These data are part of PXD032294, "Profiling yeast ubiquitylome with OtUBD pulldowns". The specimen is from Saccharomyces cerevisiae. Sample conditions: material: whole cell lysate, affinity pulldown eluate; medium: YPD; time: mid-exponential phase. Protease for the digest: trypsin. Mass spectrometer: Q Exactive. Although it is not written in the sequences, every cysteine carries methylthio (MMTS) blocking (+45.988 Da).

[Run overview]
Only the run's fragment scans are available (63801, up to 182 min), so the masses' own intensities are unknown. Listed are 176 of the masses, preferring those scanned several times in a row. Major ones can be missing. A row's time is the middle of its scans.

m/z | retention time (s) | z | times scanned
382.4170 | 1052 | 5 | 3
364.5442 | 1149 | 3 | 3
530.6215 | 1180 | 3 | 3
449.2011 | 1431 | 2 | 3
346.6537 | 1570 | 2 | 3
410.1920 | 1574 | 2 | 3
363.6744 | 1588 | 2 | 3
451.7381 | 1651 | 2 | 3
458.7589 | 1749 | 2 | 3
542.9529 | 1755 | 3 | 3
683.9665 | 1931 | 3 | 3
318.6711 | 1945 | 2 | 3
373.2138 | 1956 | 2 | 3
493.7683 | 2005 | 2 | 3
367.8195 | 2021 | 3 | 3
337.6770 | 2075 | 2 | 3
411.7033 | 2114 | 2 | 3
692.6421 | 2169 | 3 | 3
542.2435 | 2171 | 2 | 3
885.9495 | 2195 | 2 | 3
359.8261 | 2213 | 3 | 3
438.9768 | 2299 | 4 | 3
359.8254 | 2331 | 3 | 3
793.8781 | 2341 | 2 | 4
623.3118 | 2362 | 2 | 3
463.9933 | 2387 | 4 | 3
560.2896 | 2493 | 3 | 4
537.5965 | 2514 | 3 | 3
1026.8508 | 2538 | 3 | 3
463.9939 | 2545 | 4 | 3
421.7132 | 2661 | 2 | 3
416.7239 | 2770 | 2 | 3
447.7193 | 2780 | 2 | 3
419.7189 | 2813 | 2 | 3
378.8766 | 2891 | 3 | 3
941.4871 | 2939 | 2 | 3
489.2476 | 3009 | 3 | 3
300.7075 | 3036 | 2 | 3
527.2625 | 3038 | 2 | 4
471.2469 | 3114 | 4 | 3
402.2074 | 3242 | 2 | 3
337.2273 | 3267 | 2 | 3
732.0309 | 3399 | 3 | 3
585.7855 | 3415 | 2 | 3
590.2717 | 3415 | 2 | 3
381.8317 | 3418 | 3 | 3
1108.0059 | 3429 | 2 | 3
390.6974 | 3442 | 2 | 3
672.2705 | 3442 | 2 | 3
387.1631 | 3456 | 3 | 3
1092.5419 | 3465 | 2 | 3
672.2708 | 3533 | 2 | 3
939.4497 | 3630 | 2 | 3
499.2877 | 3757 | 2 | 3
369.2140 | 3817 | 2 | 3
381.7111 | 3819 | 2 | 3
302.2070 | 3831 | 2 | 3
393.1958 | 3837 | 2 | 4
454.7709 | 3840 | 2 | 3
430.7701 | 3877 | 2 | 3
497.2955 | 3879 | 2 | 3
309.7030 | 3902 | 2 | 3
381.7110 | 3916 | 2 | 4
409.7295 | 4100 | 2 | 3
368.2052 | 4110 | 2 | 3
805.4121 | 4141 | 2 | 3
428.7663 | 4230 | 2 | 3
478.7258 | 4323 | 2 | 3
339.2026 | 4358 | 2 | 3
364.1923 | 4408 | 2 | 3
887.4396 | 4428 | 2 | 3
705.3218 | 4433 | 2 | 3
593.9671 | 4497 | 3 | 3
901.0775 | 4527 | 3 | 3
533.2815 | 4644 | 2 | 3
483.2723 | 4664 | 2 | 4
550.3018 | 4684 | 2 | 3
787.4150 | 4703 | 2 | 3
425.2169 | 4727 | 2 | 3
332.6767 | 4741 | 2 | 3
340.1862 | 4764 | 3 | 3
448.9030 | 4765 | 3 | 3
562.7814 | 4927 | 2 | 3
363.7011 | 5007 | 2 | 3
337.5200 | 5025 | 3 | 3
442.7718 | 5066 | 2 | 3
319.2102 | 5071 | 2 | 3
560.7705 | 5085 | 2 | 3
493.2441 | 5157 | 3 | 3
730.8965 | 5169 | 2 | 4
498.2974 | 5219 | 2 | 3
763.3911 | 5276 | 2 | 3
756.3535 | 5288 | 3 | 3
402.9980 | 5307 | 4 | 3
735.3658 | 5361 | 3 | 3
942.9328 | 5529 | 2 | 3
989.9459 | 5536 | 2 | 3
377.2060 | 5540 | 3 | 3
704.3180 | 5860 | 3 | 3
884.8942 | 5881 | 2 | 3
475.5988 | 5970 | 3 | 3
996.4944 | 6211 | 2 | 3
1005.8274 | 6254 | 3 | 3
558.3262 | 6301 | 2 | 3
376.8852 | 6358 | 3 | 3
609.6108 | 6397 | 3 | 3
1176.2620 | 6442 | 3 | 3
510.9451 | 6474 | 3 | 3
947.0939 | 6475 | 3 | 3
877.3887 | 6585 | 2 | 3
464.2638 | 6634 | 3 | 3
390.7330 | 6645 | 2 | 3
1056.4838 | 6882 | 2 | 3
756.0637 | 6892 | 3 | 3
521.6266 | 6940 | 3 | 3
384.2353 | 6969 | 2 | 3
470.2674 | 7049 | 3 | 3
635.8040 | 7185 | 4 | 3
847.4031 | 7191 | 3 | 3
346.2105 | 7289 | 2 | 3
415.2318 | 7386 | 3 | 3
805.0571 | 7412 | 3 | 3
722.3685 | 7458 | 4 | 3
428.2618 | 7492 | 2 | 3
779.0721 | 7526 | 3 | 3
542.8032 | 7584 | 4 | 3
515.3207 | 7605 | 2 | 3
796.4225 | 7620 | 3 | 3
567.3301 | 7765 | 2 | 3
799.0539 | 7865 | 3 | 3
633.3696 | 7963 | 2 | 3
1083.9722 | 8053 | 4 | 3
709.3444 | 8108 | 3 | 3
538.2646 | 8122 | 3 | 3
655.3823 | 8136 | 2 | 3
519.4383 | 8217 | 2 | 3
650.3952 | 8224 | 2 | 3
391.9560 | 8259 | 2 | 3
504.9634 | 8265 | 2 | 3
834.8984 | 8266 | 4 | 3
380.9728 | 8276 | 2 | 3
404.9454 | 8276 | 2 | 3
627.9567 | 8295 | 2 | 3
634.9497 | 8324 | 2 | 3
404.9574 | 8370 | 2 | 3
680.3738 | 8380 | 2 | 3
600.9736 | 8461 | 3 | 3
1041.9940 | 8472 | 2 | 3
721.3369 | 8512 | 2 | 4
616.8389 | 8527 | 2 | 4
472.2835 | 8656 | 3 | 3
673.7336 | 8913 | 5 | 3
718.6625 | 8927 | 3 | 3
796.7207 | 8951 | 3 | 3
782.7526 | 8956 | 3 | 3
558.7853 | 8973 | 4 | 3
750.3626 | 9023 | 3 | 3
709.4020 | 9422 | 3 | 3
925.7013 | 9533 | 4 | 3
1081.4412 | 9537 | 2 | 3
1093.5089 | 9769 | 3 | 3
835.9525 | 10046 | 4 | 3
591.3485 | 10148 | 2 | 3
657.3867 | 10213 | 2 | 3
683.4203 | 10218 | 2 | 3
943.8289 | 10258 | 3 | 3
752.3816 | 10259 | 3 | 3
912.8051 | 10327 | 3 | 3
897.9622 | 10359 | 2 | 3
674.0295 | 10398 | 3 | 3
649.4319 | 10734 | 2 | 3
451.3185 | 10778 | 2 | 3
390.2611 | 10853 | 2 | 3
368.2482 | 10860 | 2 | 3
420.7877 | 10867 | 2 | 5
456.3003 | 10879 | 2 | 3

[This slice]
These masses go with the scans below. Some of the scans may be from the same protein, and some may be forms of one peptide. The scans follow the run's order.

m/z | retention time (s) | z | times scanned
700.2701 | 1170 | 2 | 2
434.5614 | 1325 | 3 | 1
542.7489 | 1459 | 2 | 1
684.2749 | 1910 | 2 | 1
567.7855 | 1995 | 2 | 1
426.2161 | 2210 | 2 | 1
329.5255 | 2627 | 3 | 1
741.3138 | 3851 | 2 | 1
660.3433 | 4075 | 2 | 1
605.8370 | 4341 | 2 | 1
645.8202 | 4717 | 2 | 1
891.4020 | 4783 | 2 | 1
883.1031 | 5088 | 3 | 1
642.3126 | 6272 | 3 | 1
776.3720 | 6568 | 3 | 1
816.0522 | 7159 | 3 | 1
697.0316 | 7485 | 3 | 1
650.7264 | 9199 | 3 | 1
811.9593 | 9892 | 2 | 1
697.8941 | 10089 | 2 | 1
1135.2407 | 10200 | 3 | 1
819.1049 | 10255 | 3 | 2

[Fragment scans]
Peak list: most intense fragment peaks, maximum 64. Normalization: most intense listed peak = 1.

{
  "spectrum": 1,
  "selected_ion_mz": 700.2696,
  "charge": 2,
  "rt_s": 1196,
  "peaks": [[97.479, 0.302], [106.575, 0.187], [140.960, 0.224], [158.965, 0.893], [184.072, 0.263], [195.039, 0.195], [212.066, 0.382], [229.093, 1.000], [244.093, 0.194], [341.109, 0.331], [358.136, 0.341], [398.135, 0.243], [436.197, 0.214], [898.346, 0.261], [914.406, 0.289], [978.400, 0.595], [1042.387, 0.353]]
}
Annotation:
436.197  y3 +M[Oxidation]NR
898.346  y7
229.093  b2 +NN
358.136  b3 +E
978.400  y9-CH4SO
212.066  b2-NH3
341.109  b3-NH3
398.135  b4-NH3
244.093  int NE
Best match: NNEGSSNM[Oxidation]NM[Oxidation]NR
Chance of being right: 90%
Source protein: High-affinity glutamine permease (GNP1, P48813)

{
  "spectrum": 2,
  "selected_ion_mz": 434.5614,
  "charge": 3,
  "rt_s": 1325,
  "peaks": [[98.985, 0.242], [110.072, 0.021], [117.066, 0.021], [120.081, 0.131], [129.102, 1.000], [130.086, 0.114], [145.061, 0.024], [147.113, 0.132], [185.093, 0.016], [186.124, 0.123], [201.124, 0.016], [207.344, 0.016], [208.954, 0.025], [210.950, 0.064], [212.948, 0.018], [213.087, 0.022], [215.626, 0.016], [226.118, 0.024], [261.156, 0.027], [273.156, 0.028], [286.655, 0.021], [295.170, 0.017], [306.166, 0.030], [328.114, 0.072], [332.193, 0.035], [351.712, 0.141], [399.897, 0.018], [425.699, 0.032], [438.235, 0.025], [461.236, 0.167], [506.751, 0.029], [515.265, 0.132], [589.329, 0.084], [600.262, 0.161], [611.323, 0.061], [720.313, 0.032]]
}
Annotation:
147.113  y1 +K
261.156  y2 +N
332.193  y3 +A
461.236  y4 +E
589.329  y5 +K
295.170  y5 2+
351.712  y6 2+ +L
515.265  y9 2+ +PDD
145.061  b2 +SG
273.156  b3 +K
600.262  b6 +PDD
129.102  y1-H2O
130.086  y1-NH3
286.655  y5-NH3 2+
506.751  y9-NH3 2+
117.066  a2
328.114  int PDD
Best match: SGKPDDLKEANK
Chance of being right: 99%
Source protein: ADP-ribosylation factor-binding protein GGA1 (GGA1, Q06336)

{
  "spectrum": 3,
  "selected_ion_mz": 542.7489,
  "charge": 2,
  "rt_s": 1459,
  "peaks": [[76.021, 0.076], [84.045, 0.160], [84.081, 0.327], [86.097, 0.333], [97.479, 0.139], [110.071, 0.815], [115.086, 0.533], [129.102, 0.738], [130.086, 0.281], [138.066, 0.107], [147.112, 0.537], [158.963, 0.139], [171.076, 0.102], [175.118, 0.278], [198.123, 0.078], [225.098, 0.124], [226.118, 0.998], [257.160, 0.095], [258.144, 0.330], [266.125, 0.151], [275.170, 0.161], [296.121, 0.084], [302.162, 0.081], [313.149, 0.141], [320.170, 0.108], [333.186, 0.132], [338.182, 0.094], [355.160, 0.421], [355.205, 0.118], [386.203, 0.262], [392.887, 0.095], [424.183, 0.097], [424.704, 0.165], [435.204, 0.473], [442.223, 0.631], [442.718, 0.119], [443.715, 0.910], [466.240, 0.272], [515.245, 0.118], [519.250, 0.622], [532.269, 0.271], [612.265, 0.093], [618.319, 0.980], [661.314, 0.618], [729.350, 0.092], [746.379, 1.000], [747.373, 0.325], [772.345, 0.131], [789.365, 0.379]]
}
Annotation:
147.112  y1 +K
275.170  y2 +Q
532.269  y4 +QE
661.314  y5 +E
789.365  y6 +Q
443.715  y7 2+ +P
296.121  b3 +[Gln->pyro-Glu]-QSP
424.183  b4 +Q
129.102  y1-H2O
130.086  y1-NH3
257.160  y2-H2O
258.144  y2-NH3
386.203  y3-H2O
515.245  y4-NH3
772.345  y6-NH3
435.204  y7-NH3 2+
84.045  a1
171.076  a2
313.149  int SPQ
355.160  int PQE
84.081  imm. K-NH3
Best match: [Gln->pyro-Glu]-QSPQEQEQK
Chance of being right: 99%
Source protein: High-affinity glutamine permease (GNP1, P48813)
Probably co-isolated: LSHQVGEASR, charge 2, m/z 542.28; its peaks: y1 175.118, y3 333.186, b3 338.182, b4 466.240, y5 519.250, y6 618.319, y7 746.379

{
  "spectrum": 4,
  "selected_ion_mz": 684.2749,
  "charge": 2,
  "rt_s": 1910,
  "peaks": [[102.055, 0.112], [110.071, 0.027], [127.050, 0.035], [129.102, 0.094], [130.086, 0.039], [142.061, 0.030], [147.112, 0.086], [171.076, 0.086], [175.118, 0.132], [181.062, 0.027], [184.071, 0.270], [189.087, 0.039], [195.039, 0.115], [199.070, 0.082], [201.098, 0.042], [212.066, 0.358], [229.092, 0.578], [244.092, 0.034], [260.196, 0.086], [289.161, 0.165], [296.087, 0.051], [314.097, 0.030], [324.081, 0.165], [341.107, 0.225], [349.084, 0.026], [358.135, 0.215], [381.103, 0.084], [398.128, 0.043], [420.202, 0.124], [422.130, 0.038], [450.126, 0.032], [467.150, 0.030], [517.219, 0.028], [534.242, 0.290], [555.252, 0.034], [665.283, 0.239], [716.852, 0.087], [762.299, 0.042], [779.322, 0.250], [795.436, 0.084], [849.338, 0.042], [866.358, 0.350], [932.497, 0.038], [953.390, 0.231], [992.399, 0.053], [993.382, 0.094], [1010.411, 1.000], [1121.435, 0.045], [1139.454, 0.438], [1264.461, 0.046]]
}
Relative to scan 1, the neutral mass is about 31.99 Da lighter. Shared peaks include that scan's b2 and b3. Shifted by that mass: that scan's y7 to 866.358.
Annotation:
175.118  y1 +R
289.161  y2 +N
420.202  y3 +M
534.242  y4 +N
665.283  y5 +M
779.322  y6 +N
866.358  y7 +S
953.390  y8 +S
1010.411  y9 +G
1139.454  y10 +E
229.092  b2 +NN
358.135  b3 +E
517.219  y4-NH3
762.299  y6-NH3
849.338  y7-NH3
992.399  y9-H2O
993.382  y9-NH3
1121.435  y10-H2O
212.066  b2-NH3
341.107  b3-NH3
398.128  b4-NH3
201.098  a2
244.092  int NE
102.055  imm. E
Best match: NNEGSSNMNMNR
Chance of being right: 99%
Source protein: High-affinity glutamine permease (GNP1, P48813)

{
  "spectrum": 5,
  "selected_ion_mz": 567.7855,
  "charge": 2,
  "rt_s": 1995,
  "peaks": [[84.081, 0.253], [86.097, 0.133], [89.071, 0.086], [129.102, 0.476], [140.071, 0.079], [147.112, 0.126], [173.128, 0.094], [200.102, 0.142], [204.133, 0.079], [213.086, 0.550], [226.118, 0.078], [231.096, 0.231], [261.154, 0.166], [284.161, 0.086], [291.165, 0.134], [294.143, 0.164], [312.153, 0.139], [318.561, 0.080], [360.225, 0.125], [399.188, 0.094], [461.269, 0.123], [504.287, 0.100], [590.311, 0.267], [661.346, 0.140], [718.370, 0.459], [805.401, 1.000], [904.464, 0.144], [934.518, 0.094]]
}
Annotation:
147.112  y1 +K
261.154  y2 +N
360.225  y3 +V
461.269  y4 +T
590.311  y5 +E
661.346  y6 +A
718.370  y7 +G
805.401  y8 +S
904.464  y9 +V
231.096  b2 +ET
129.102  y1-H2O
213.086  b2-H2O
312.153  b3-H2O
399.188  b4-H2O
84.081  imm. K-NH3
Best match: ETVSGAETVNK
Chance of being right: 99%
Source protein: Phosphopantetheine adenylyltransferase (CAB4, P53332)

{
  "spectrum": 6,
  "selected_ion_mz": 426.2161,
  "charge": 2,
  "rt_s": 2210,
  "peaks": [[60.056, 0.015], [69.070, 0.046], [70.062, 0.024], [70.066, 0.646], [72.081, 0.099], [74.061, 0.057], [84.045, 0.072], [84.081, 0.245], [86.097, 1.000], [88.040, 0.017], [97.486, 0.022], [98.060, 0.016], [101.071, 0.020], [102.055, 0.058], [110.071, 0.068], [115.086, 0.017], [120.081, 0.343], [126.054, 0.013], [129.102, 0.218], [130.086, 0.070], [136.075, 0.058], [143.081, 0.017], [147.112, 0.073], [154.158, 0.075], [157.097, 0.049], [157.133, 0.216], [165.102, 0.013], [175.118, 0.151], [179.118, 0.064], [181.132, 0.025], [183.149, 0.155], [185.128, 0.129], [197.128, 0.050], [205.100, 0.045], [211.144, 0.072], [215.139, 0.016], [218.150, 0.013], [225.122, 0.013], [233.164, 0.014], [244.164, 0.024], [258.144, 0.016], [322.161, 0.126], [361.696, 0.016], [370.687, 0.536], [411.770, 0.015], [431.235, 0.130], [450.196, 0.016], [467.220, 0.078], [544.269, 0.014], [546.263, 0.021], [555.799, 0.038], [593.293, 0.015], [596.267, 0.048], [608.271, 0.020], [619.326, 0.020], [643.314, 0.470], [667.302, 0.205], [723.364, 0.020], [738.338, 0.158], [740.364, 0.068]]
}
Annotation:
175.118  y1 +R
467.220  y3 +YE
596.267  y4 +E
667.302  y5 +A
738.338  y6 +A
185.128  b2 +IA
450.196  y3-NH3
157.133  a2
84.045  imm. E-H2O
86.097  imm. L/I
102.055  imm. E
136.075  imm. Y
Best match: IAAEYER
Chance of being right: 98%
Source protein: 6-phosphogluconolactonase 3 (SOL3, P38858)

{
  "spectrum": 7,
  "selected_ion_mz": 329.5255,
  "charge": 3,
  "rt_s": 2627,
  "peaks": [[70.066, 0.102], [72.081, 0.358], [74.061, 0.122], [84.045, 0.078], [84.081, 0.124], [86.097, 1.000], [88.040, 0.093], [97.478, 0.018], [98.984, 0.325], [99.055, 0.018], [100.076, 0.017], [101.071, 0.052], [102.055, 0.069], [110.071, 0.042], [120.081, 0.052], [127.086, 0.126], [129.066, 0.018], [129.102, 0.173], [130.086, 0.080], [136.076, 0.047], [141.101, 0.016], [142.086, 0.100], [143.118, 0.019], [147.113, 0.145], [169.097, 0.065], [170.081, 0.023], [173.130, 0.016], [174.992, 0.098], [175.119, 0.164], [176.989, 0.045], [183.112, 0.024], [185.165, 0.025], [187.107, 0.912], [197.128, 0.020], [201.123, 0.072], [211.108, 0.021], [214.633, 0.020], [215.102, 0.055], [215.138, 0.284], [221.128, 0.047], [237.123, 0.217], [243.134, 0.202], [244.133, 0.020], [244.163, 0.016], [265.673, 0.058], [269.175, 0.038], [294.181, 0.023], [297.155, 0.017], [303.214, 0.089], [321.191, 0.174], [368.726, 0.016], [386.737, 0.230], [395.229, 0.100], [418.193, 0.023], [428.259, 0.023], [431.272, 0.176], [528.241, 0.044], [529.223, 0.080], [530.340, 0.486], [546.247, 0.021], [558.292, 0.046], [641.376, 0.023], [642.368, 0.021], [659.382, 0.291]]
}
Annotation:
175.119  y1 +R
303.214  y2 +K
431.272  y3 +Q
530.340  y4 +V
265.673  y4 2+
659.382  y5 +E
386.737  y6 2+ +L
215.102  b2 +DV
641.376  y5-H2O
321.191  y5-H2O 2+
88.040  a1
187.107  a2
215.138  int LE-CO
243.134  int LE
72.081  imm. V
84.045  imm. E-H2O
84.081  imm. K-NH3
86.097  imm. L/I
101.071  imm. Q
102.055  imm. E
Best match: DVLEVQKR
Chance of being right: 99%
Source protein: Tyrosine--tRNA ligase, cytoplasmic (TYS1, P36421)

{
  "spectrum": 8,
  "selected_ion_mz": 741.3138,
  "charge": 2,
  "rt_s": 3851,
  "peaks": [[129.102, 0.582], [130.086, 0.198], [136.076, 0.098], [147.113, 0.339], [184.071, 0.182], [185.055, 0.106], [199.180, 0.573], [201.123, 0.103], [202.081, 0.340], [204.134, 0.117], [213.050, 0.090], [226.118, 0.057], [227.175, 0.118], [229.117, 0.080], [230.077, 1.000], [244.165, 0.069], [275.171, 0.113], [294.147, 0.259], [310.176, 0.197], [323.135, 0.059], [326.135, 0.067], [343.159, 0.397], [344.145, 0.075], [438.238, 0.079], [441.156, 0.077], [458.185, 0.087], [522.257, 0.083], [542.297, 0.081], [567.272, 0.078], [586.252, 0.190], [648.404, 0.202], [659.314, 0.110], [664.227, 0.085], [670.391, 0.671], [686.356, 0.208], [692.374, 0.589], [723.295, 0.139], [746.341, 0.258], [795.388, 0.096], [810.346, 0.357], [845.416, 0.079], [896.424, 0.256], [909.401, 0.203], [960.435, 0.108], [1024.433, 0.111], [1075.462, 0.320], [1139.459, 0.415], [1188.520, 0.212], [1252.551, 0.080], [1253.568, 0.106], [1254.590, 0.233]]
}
Annotation:
147.113  y1 +K
294.147  y2 +M[Oxidation]
586.252  y4 +YE
810.346  y6 +SH
909.401  y7 +V
1024.433  y8 +D
1139.459  y9 +D
1252.551  y10 +L
230.077  b2 +ND
343.159  b3 +L
458.185  b4 +D
129.102  y1-H2O
130.086  y1-NH3
522.257  y4-CH4SO
659.314  y5-CH4SO
746.341  y6-CH4SO
845.416  y7-CH4SO
960.435  y8-CH4SO
1075.462  y9-CH4SO
213.050  b2-NH3
326.135  b3-NH3
441.156  b4-NH3
202.081  a2
201.123  int DL-CO
229.117  int DL
344.145  int DLD
136.076  imm. Y
Best match: NDLDDVSHYEM[Oxidation]K
Chance of being right: 99%
Source protein: High-affinity glutamine permease (GNP1, P48813)

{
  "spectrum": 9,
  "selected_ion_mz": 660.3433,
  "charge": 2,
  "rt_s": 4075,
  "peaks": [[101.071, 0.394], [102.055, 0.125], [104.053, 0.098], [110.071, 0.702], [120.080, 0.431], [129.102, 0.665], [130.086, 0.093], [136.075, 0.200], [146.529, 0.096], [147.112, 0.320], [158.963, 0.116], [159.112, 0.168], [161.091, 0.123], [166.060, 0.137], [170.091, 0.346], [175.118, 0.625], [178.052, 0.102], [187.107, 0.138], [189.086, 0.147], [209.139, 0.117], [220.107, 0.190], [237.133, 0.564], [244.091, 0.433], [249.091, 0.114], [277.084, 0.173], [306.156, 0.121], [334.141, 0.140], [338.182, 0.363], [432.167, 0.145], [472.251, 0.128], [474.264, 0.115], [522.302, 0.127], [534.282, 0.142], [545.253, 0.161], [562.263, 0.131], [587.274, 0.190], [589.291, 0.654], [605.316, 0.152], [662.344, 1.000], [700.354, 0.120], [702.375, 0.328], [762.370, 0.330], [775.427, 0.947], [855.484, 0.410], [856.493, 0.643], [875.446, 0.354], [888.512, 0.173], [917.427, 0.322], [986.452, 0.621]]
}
Annotation:
147.112  y1 +K
534.282  y6
605.316  y7 +A
662.344  y8 +G
775.427  y9 +L
888.512  y10 +L
189.086  b2 +TS
432.167  b4 +DQ
545.253  b5 +L
129.102  y1-H2O
130.086  y1-NH3
161.091  a2
101.071  imm. Q
Best match: TSDQLLGAAGSATK
Chance of being right: 99%
Source protein: High-affinity glutamine permease (GNP1, P48813)

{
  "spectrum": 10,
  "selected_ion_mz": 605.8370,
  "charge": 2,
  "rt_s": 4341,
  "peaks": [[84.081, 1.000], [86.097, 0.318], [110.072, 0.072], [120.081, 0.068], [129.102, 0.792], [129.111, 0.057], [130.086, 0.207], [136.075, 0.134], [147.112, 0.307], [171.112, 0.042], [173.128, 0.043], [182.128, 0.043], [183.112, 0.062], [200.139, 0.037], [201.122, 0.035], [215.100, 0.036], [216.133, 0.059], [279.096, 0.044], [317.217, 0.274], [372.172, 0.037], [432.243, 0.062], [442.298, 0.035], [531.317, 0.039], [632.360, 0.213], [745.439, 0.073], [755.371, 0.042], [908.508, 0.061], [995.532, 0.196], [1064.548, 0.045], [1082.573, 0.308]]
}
Annotation:
147.112  y1 +K
317.217  y3 +GI
432.243  y4 +D
531.317  y5 +V
632.360  y6 +T
745.439  y7 +I
908.508  y8 +Y
995.532  y9 +S
1082.573  y10 +S
216.133  b2 +KS
1064.548  b10
129.102  y1-H2O
130.086  y1-NH3
171.112  int GI
173.128  int TV-CO
183.112  int TV-H2O
201.122  int TV
215.100  int VD
84.081  imm. K-NH3
86.097  imm. L/I
136.075  imm. Y
Best match: KSSYITVDGIK
Chance of being right: 99%
Source protein: High-affinity glutamine permease (GNP1, P48813)

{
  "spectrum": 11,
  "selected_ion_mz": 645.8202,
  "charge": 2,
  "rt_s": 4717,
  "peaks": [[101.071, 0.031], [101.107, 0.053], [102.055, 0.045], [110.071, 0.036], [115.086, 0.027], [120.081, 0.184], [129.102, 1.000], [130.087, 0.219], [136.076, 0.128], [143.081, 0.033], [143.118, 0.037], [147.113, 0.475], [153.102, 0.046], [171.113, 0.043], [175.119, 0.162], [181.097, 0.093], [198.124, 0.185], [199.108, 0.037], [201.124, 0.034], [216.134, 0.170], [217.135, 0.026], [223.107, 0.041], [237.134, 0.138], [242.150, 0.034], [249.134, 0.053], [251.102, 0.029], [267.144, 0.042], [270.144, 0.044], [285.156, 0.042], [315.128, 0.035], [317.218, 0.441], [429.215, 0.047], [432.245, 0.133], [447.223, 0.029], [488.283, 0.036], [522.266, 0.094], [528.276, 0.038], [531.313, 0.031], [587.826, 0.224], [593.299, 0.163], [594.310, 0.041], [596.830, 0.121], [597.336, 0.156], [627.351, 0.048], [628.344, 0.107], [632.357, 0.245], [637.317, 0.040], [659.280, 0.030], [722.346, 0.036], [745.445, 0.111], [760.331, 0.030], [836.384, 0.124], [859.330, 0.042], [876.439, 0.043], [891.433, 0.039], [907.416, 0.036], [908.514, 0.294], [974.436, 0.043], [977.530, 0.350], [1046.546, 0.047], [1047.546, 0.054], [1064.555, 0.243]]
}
Compared with scan 10, the neutral mass is about 79.97 Da heavier. Shared peaks include scan 10's b2, y1, y3, y4, y5, y6, y7 and y8.
Annotation:
147.113  y1 +K
317.218  y3 +GI
432.245  y4 +D
531.313  y5 +V
632.357  y6 +T
745.445  y7 +I
908.514  y8 +Y
216.134  b2 +KS
659.280  b5 +S[Phospho]YI
760.331  b6 +T
129.102  y1-H2O
130.087  y1-NH3
977.530  y9-H3PO4
1064.555  y10-H3PO4
198.124  b2-H2O
199.108  b2-NH3
285.156  b3-H3PO4
876.439  b8-H3PO4
1046.546  b10-H3PO4
101.107  a1
596.830  p-H3PO4 2+
143.118  int GI-CO
171.113  int GI
201.124  int TV
136.076  imm. Y
217.135  b2 M+1
597.336  p-H3PO4 2+ M+1
1047.546  b10-H3PO4 M+1
Best match: KSS[Phospho]YITVDGIK
Chance of being right: 95%
Source protein: High-affinity glutamine permease (GNP1, P48813)

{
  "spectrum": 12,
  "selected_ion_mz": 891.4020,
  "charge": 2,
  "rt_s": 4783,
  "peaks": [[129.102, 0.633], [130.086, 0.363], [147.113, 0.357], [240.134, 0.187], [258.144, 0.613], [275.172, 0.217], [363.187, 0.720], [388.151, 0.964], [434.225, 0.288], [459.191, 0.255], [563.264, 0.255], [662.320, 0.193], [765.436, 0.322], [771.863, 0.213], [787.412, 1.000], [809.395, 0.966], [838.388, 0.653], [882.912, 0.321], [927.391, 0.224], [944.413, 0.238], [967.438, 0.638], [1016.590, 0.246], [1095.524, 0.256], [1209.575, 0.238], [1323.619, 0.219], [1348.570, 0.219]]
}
Annotation:
147.113  y1 +K
363.187  y3 +SE
434.225  y4 +A
563.264  y5 +E
838.388  y7 +FQ
967.438  y8 +E
1095.524  y9 +K
1209.575  y10 +N
1323.619  y11 +N
662.320  y11 2+
388.151  b3 +[Gln->pyro-Glu]-QEF
459.191  b4 +A
944.413  b8
1348.570  b11 +FQE
129.102  y1-H2O
130.086  y1-NH3
258.144  y2-H2O
927.391  b8-NH3
Best match: [Gln->pyro-Glu]-QEFANNKEFQEASEK
Chance of being right: 99%
Source protein: Tyrosine--tRNA ligase, cytoplasmic (TYS1, P36421)

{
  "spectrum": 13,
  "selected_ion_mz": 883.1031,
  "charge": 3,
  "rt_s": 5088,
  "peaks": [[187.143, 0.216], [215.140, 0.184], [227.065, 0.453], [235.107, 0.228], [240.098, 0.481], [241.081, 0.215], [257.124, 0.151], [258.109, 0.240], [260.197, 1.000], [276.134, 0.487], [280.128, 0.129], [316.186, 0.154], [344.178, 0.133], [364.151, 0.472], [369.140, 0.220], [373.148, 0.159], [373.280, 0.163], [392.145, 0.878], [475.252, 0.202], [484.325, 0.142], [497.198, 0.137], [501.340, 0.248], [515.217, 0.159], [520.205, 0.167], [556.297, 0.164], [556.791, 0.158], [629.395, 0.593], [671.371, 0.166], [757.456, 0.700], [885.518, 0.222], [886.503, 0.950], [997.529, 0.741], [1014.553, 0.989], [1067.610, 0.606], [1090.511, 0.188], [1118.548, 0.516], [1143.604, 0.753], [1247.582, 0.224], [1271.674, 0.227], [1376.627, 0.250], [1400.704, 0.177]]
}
Annotation:
260.197  y2 +LK
373.280  y3 +L
187.143  y3 2+
501.340  y4 +Q
1118.548  y19 2+
392.145  b6 2+
Best match: VFYHCSWISMGAVFRADKQLLK picked at isotope +2
Chance of being right: 45%
Source protein: Uncharacterized protein YBR255C-A (YBR255C-A, Q3E776), if the peptide is right

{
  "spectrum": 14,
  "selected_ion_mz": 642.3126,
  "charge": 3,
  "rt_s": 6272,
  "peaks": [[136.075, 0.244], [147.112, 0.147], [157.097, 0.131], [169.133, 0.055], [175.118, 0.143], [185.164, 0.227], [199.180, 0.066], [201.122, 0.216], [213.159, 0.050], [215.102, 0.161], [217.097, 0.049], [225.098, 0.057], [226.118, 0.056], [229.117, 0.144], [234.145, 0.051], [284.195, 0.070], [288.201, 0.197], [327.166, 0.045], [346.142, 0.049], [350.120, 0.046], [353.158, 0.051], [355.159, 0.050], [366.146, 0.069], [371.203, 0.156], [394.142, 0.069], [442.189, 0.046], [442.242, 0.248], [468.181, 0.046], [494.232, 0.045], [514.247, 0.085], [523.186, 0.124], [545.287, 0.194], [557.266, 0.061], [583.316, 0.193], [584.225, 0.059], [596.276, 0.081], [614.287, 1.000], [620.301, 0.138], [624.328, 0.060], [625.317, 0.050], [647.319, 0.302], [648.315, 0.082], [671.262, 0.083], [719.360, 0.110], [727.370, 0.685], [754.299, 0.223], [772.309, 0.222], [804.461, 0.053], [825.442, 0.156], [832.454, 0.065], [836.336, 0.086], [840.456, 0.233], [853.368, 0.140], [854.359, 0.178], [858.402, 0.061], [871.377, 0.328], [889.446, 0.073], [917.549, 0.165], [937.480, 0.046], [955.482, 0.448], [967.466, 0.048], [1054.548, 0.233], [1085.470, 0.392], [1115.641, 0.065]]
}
Annotation:
147.112  y1 +K
234.145  y2 +S
371.203  y3 +H
442.242  y4 +A
557.266  y5 +D
614.287  y6 +G
727.370  y7 +L
840.456  y8 +I
955.482  y9 +D
1054.548  y10 +V
442.189  b4
671.262  b6 +ND
772.309  b7 +T
871.377  b8 +V
1085.470  b10 +VD
596.276  y6-H2O
937.480  y9-H2O
754.299  b7-H2O
853.368  b8-H2O
157.097  a2
201.122  int TV
215.102  int VD
225.098  int HS
226.118  int PQ
229.117  int DI
284.195  int ILG
355.159  int PQE
Best match: SPQENDTVVDILGDAHSK
Chance of being right: 99%
Source protein: ADP-ribosylation factor-binding protein GGA1 (GGA1, Q06336)

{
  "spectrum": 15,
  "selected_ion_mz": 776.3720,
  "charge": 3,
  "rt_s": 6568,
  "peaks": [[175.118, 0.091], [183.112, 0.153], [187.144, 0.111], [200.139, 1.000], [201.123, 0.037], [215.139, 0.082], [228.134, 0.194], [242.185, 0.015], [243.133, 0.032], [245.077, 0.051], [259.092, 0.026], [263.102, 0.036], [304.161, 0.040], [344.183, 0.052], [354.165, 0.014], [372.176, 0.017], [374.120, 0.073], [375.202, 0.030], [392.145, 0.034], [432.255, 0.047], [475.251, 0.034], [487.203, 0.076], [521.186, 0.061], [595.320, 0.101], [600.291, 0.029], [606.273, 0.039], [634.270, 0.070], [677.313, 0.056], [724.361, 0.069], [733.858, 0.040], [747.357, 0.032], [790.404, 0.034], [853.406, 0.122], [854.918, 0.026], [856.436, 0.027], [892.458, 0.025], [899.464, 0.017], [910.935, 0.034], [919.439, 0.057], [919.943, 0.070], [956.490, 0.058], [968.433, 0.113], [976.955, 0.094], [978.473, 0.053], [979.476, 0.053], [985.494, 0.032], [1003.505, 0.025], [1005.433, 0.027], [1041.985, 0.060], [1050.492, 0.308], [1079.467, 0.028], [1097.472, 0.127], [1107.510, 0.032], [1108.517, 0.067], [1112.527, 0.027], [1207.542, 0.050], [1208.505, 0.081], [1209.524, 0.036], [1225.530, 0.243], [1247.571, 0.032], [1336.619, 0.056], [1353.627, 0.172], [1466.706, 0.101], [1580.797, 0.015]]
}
Annotation:
175.118  y1 +R
304.161  y2 +E
432.255  y3 +K
595.320  y4 +Y
724.361  y5 +E
853.406  y6 +E
968.433  y7 +D
1097.472  y8 +E
1225.530  y9 +Q
1353.627  y10 +K
677.313  y10 2+
1466.706  y11 +L
733.858  y11 2+
790.404  y12 2+ +L
854.918  y13 2+ +E
919.439  y14 2+ +E
976.955  y15 2+ +D
1050.492  y16 2+ +F
228.134  b2 +NI
375.202  b3 +F
1079.467  y8-H2O
1208.505  y9-NH3
910.935  y14-NH3 2+
1041.985  y16-NH3 2+
200.139  a2
215.139  int EL-CO
242.185  int LK
243.133  int EL
245.077  int DE
259.092  int EE
263.102  int FD
354.165  int EEL-H2O
372.176  int EEL
374.120  int DEE
392.145  int FDE
487.203  int DEEL
521.186  int FDEE
919.943  y14 2+ M+1
Best match: NIFDEELLKQEDEEYKER
Chance of being right: 99%
Source protein: High-affinity glutamine permease (GNP1, P48813)

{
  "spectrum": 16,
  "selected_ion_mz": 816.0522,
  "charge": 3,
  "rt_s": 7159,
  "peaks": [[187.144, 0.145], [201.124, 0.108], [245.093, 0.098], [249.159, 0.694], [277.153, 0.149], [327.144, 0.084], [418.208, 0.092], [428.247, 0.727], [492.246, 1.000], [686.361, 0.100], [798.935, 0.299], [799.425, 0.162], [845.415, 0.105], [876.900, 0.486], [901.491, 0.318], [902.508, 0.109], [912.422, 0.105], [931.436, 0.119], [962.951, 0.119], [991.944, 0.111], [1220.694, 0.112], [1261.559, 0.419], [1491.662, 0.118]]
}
Annotation:
492.246  y4
876.900  y15 2+
912.422  y16 2+ +A
962.951  y17 2+ +T
277.153  b2 +LY
428.247  y4-CH4SO
249.159  a2
245.093  int PM[Oxidation]
Best match: LYWGTAPTGRPHCGYFVPM[Oxidation]TK picked at isotope +2
Chance of being right: 90%
Source protein: Tyrosine--tRNA ligase, cytoplasmic (TYS1, P36421)

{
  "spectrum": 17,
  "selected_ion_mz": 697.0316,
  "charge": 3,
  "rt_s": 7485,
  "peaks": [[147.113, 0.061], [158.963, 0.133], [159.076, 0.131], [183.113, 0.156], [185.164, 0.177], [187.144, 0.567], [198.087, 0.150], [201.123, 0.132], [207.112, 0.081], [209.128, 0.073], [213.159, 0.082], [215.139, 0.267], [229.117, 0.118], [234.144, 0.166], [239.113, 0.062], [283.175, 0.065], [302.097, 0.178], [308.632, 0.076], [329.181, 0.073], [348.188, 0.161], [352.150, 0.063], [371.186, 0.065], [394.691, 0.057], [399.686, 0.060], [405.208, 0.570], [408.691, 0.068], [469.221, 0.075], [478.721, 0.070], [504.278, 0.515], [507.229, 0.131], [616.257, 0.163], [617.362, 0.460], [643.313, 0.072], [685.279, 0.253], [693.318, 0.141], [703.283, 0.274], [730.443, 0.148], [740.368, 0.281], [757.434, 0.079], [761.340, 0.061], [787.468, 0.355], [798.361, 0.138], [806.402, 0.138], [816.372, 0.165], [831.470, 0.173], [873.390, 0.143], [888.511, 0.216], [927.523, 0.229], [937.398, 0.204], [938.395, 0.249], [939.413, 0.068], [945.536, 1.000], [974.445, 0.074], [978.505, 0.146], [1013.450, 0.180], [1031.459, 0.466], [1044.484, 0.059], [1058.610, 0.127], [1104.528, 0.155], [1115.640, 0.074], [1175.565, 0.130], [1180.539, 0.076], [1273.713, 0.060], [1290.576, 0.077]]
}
Annotation:
147.113  y1 +K
234.144  y2 +S
348.188  y3 +N
405.208  y4 +G
504.278  y5 +V
617.362  y6 +L
730.443  y7 +L
787.468  y8 +G
888.511  y9 +T
945.536  y10 +G
1058.610  y11 +I
1115.640  y12 +G
1273.713  y14 +GT
239.113  b2 +HT
469.221  b4 +VM
616.257  b5 +M[Oxidation]
308.632  b5 2+
703.283  b6 +S
352.150  b6 2+
816.372  b7 +L
408.691  b7 2+
873.390  b8 +G
974.445  b9 +T
1031.459  b10 +G
927.523  y10-H2O
685.279  b6-H2O
798.361  b7-H2O
399.686  b7-H2O 2+
478.721  b9-H2O 2+
1013.450  b10-H2O
507.229  b10-H2O 2+
159.076  int GT
183.113  int TV-H2O
185.164  int LV-CO
201.123  int TV
213.159  int LV
329.181  int LGTG
Best match: HTVMM[Oxidation]SLGTGIGTGLLVGNSK
Chance of being right: 90%
Other possibilities: HTVM[Oxidation]MSLGTGIGTGLLVGNSK (prob. 5%)
Source protein: High-affinity glutamine permease (GNP1, P48813)

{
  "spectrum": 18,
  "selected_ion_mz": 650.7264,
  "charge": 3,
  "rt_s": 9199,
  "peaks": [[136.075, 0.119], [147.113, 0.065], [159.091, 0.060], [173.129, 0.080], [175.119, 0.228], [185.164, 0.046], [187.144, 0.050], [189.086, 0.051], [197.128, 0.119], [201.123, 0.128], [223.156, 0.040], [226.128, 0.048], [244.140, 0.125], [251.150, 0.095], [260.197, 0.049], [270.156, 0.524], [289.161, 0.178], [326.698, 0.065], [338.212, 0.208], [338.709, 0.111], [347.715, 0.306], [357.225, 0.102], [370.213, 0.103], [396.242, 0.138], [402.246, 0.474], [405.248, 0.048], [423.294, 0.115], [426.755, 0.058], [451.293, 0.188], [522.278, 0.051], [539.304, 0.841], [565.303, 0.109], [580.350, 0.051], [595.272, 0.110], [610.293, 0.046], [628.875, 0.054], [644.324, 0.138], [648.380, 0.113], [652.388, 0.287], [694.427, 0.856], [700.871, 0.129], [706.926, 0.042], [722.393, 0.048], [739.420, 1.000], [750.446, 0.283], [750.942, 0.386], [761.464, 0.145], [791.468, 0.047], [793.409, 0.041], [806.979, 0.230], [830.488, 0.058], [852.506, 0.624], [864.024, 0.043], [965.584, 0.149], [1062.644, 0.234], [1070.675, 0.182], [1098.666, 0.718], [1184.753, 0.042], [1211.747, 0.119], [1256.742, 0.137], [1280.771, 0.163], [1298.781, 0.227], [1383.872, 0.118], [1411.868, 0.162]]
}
Annotation:
175.119  y1 +R
289.161  y2 +N
402.246  y3 +I
539.304  y4 +H
270.156  y4 2+
652.388  y5 +I
326.698  y5 2+
739.420  y6 +S
370.213  y6 2+
852.506  y7 +L
426.755  y7 2+
965.584  y8 +L
1062.644  y9 +P
580.350  y10 2+ +P
1256.742  y11 +P
628.875  y11 2+
706.926  y12 2+ +R
750.446  y13 2+ +S
806.979  y14 2+ +I
338.212  b3 +[Gln->pyro-Glu]-QIL
451.293  b4 +I
694.427  b6 +SR
347.715  b6 2+
791.468  b7 +P
396.242  b7 2+
1098.666  b10 +PPL
1211.747  b11 +L
1298.781  b12 +S
1411.868  b13 +I
522.278  y4-NH3
722.393  y6-NH3
338.709  b6-H2O 2+
1280.771  b12-H2O
197.128  a2
423.294  a4
1070.675  a10
1383.872  a13
173.129  int IS-CO
201.123  int IS
223.156  int IH-CO
226.128  int SR-H2O
244.140  int SR
251.150  int IH
357.225  int ISR
405.248  int PPPL
750.942  y13 2+ M+1
Best match: [Gln->pyro-Glu]-QILISRPPPLLSIHINR
Chance of being right: 99%
Source protein: Ubiquitin carboxyl-terminal hydrolase 1 (UBP1, P25037)

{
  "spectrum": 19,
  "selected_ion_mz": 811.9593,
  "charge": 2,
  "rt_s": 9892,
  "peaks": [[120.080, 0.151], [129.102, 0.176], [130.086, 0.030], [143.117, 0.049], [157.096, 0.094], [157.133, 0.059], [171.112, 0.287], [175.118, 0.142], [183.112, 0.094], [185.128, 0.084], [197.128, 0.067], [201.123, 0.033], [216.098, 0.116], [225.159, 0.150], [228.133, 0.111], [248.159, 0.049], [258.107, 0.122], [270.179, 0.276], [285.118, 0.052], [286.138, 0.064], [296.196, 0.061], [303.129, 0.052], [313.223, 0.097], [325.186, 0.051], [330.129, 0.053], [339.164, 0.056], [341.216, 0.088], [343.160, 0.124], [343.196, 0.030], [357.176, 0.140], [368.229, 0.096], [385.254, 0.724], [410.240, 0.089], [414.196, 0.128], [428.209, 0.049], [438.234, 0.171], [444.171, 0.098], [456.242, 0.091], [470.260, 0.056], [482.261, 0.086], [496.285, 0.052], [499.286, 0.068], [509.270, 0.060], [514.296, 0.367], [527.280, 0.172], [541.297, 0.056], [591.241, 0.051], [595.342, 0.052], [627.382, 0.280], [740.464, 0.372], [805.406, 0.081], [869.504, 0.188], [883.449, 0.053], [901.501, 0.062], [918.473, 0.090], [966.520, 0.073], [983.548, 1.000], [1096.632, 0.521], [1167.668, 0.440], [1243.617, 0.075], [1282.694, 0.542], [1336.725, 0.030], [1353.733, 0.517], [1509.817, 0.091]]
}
Annotation:
175.118  y1 +R
385.254  y3 +PI
514.296  y4 +E
627.382  y5 +L
740.464  y6 +L
869.504  y7 +E
983.548  y8 +N
1096.632  y9 +I
1167.668  y10 +A
1282.694  y11 +D
1353.733  y12 +A
1509.817  y14 +GV
171.112  b2 +IG
270.179  b3 +V
341.216  b4 +A
456.242  b5 +D
527.280  b6 +A
883.449  b9 +INE
368.229  y3-NH3
496.285  y4-H2O
966.520  y8-NH3
438.234  b5-H2O
509.270  b6-H2O
143.117  a2
313.223  a4
499.286  a6
129.102  int GV-CO
157.096  int GV
157.133  int AI-CO
185.128  int AI
228.133  int IN
258.107  int ADA
286.138  int VAD
339.164  int INE-H2O
343.160  int GVAD
357.176  int INE
414.196  int DAIN
428.209  int AINE
470.260  int INEL
Best match: IGVADAINELLEPIR
Chance of being right: 99%
Source protein: Tyrosine--tRNA ligase, cytoplasmic (TYS1, P36421)

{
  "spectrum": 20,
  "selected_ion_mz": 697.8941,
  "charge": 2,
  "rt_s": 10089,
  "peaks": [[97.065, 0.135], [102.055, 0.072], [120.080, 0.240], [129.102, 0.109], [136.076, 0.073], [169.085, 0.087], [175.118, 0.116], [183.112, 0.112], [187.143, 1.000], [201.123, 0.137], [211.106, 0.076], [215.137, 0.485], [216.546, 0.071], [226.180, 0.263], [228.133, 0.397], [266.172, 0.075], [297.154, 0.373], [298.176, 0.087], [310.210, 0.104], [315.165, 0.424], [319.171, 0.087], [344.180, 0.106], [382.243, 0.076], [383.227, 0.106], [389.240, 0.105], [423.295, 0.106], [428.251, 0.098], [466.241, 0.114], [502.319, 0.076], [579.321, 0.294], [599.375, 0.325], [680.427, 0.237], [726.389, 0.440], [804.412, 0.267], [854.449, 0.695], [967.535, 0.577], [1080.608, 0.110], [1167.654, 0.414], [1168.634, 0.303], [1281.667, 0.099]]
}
Annotation:
175.118  y1 +R
319.171  y3 +GS
466.241  y4 +F
579.321  y5 +L
726.389  y6 +F
854.449  y7 +Q
967.535  y8 +L
1080.608  y9 +L
1167.654  y10 +S
228.133  b2 +IN
315.165  b3 +S
428.251  b4 +L
211.106  b2-NH3
297.154  b3-H2O
183.112  int SL-H2O
201.123  int SL
120.080  imm. F
Best match: INSLLQFLFGSR
Chance of being right: 99%
Source protein: Ubiquitin carboxyl-terminal hydrolase 1 (UBP1, P25037)

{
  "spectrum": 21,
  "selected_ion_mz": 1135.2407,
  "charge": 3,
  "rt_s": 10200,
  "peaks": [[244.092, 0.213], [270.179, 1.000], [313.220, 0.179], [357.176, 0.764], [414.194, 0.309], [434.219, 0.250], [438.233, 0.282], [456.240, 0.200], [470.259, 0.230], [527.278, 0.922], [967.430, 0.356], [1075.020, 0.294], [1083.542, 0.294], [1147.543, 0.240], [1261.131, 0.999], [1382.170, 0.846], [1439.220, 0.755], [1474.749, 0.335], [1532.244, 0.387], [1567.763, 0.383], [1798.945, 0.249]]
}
Relative to scan 19, this peptide measures about 1780.80 Da heavier. Shared peaks include scan 19's b3, b5 and b6.
Annotation:
434.219  y4
967.430  y8
1083.542  y18 2+
1261.131  y21 2+ +LLE
1439.220  y24 2+ +INE
1474.749  y25 2+ +A
1532.244  y26 2+ +D
1567.763  y27 2+ +A
270.179  b3 +IGV
456.240  b5 +AD
527.278  b6 +A
1075.020  y18-NH3 2+
438.233  b5-H2O
244.092  int NE
357.176  int INE
414.194  int DAIN
470.259  int INEL
Best match: IGVADAINELLEPIRQEFADNKEFQEASEK
Chance of being right: 90%
Source protein: Tyrosine--tRNA ligase, cytoplasmic (TYS1, P36421) (or a close relative)

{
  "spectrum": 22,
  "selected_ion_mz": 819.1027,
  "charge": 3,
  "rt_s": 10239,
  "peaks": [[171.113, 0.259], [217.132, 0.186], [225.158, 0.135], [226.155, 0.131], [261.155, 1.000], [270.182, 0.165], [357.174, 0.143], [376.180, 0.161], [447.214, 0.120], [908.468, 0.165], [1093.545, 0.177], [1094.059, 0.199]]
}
Annotation:
261.155  y2 +NK
376.180  y3 +D
447.214  y4 +A
908.468  y15 2+
1093.545  y19 2+
171.113  b2 +IG
270.182  b3 +V
357.174  int INE
Best match: IGVADAINELLEPIRQEFADNK
Chance of being right: 90%
Source protein: Tyrosine--tRNA ligase, cytoplasmic (TYS1, P36421) (or a close relative)

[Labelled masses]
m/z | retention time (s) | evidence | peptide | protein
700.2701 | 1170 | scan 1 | NNEGSSNM[Oxidation]NM[Oxidation]NR | GNP1
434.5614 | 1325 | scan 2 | SGKPDDLKEANK | GGA1
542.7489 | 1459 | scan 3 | [Gln->pyro-Glu]-QSPQEQEQK | GNP1
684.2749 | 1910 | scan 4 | NNEGSSNMNMNR | GNP1
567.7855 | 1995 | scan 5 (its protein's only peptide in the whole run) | ETVSGAETVNK | CAB4 (rests on one peptide)
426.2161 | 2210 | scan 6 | IAAEYER | SOL3
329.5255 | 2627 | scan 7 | DVLEVQKR | TYS1
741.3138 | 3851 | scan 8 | NDLDDVSHYEM[Oxidation]K | GNP1
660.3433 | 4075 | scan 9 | TSDQLLGAAGSATK | GNP1
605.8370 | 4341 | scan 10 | KSSYITVDGIK | GNP1
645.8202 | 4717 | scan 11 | KSS[Phospho]YITVDGIK | GNP1
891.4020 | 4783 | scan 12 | [Gln->pyro-Glu]-QEFANNKEFQEASEK | TYS1
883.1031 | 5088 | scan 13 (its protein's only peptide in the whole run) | VFYHCSWISMGAVFRADKQLLK picked at isotope +2 (only a guess) | YBR255C-A, if the peptide is right (rests on one peptide)
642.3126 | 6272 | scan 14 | SPQENDTVVDILGDAHSK | GGA1
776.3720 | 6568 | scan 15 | NIFDEELLKQEDEEYKER | GNP1
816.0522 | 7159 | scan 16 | LYWGTAPTGRPHCGYFVPM[Oxidation]TK picked at isotope +2 | TYS1
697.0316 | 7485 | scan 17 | HTVMM[Oxidation]SLGTGIGTGLLVGNSK (site uncertain) | GNP1
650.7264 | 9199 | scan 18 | [Gln->pyro-Glu]-QILISRPPPLLSIHINR | UBP1
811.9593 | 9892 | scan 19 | IGVADAINELLEPIR | TYS1
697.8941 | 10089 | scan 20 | INSLLQFLFGSR | UBP1
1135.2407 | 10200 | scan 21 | IGVADAINELLEPIRQEFADNKEFQEASEK | TYS1 (or a close relative)
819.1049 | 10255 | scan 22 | IGVADAINELLEPIRQEFADNK | TYS1 (or a close relative)

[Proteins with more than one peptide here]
- Scans 1, 3, 4, 8, 9, 10, 11, 15 and 17: 7 peptides of High-affinity glutamine permease (GNP1, P48813). These scans cover residues 11-34, 122-141, 153-173, 404-417 and 631-648 of its 663 residues.
- Scans 2 and 14: 2 peptides of ADP-ribosylation factor-binding protein GGA1 (GGA1, Q06336). These scans cover residues 205-216 and 378-395 of its 557 residues.
- Scans 7, 12, 16, 19, 21 and 22: 6 peptides of Tyrosine--tRNA ligase, cytoplasmic (TYS1, P36421). These scans cover residues 31-38, 42-62 and 324-353 of its 394 residues. 2 of the peptides could also come from a close relative.
- Scans 18 and 20: 2 peptides of Ubiquitin carboxyl-terminal hydrolase 1 (UBP1, P25037). These scans cover residues 9-20 and 460-476 of its 809 residues.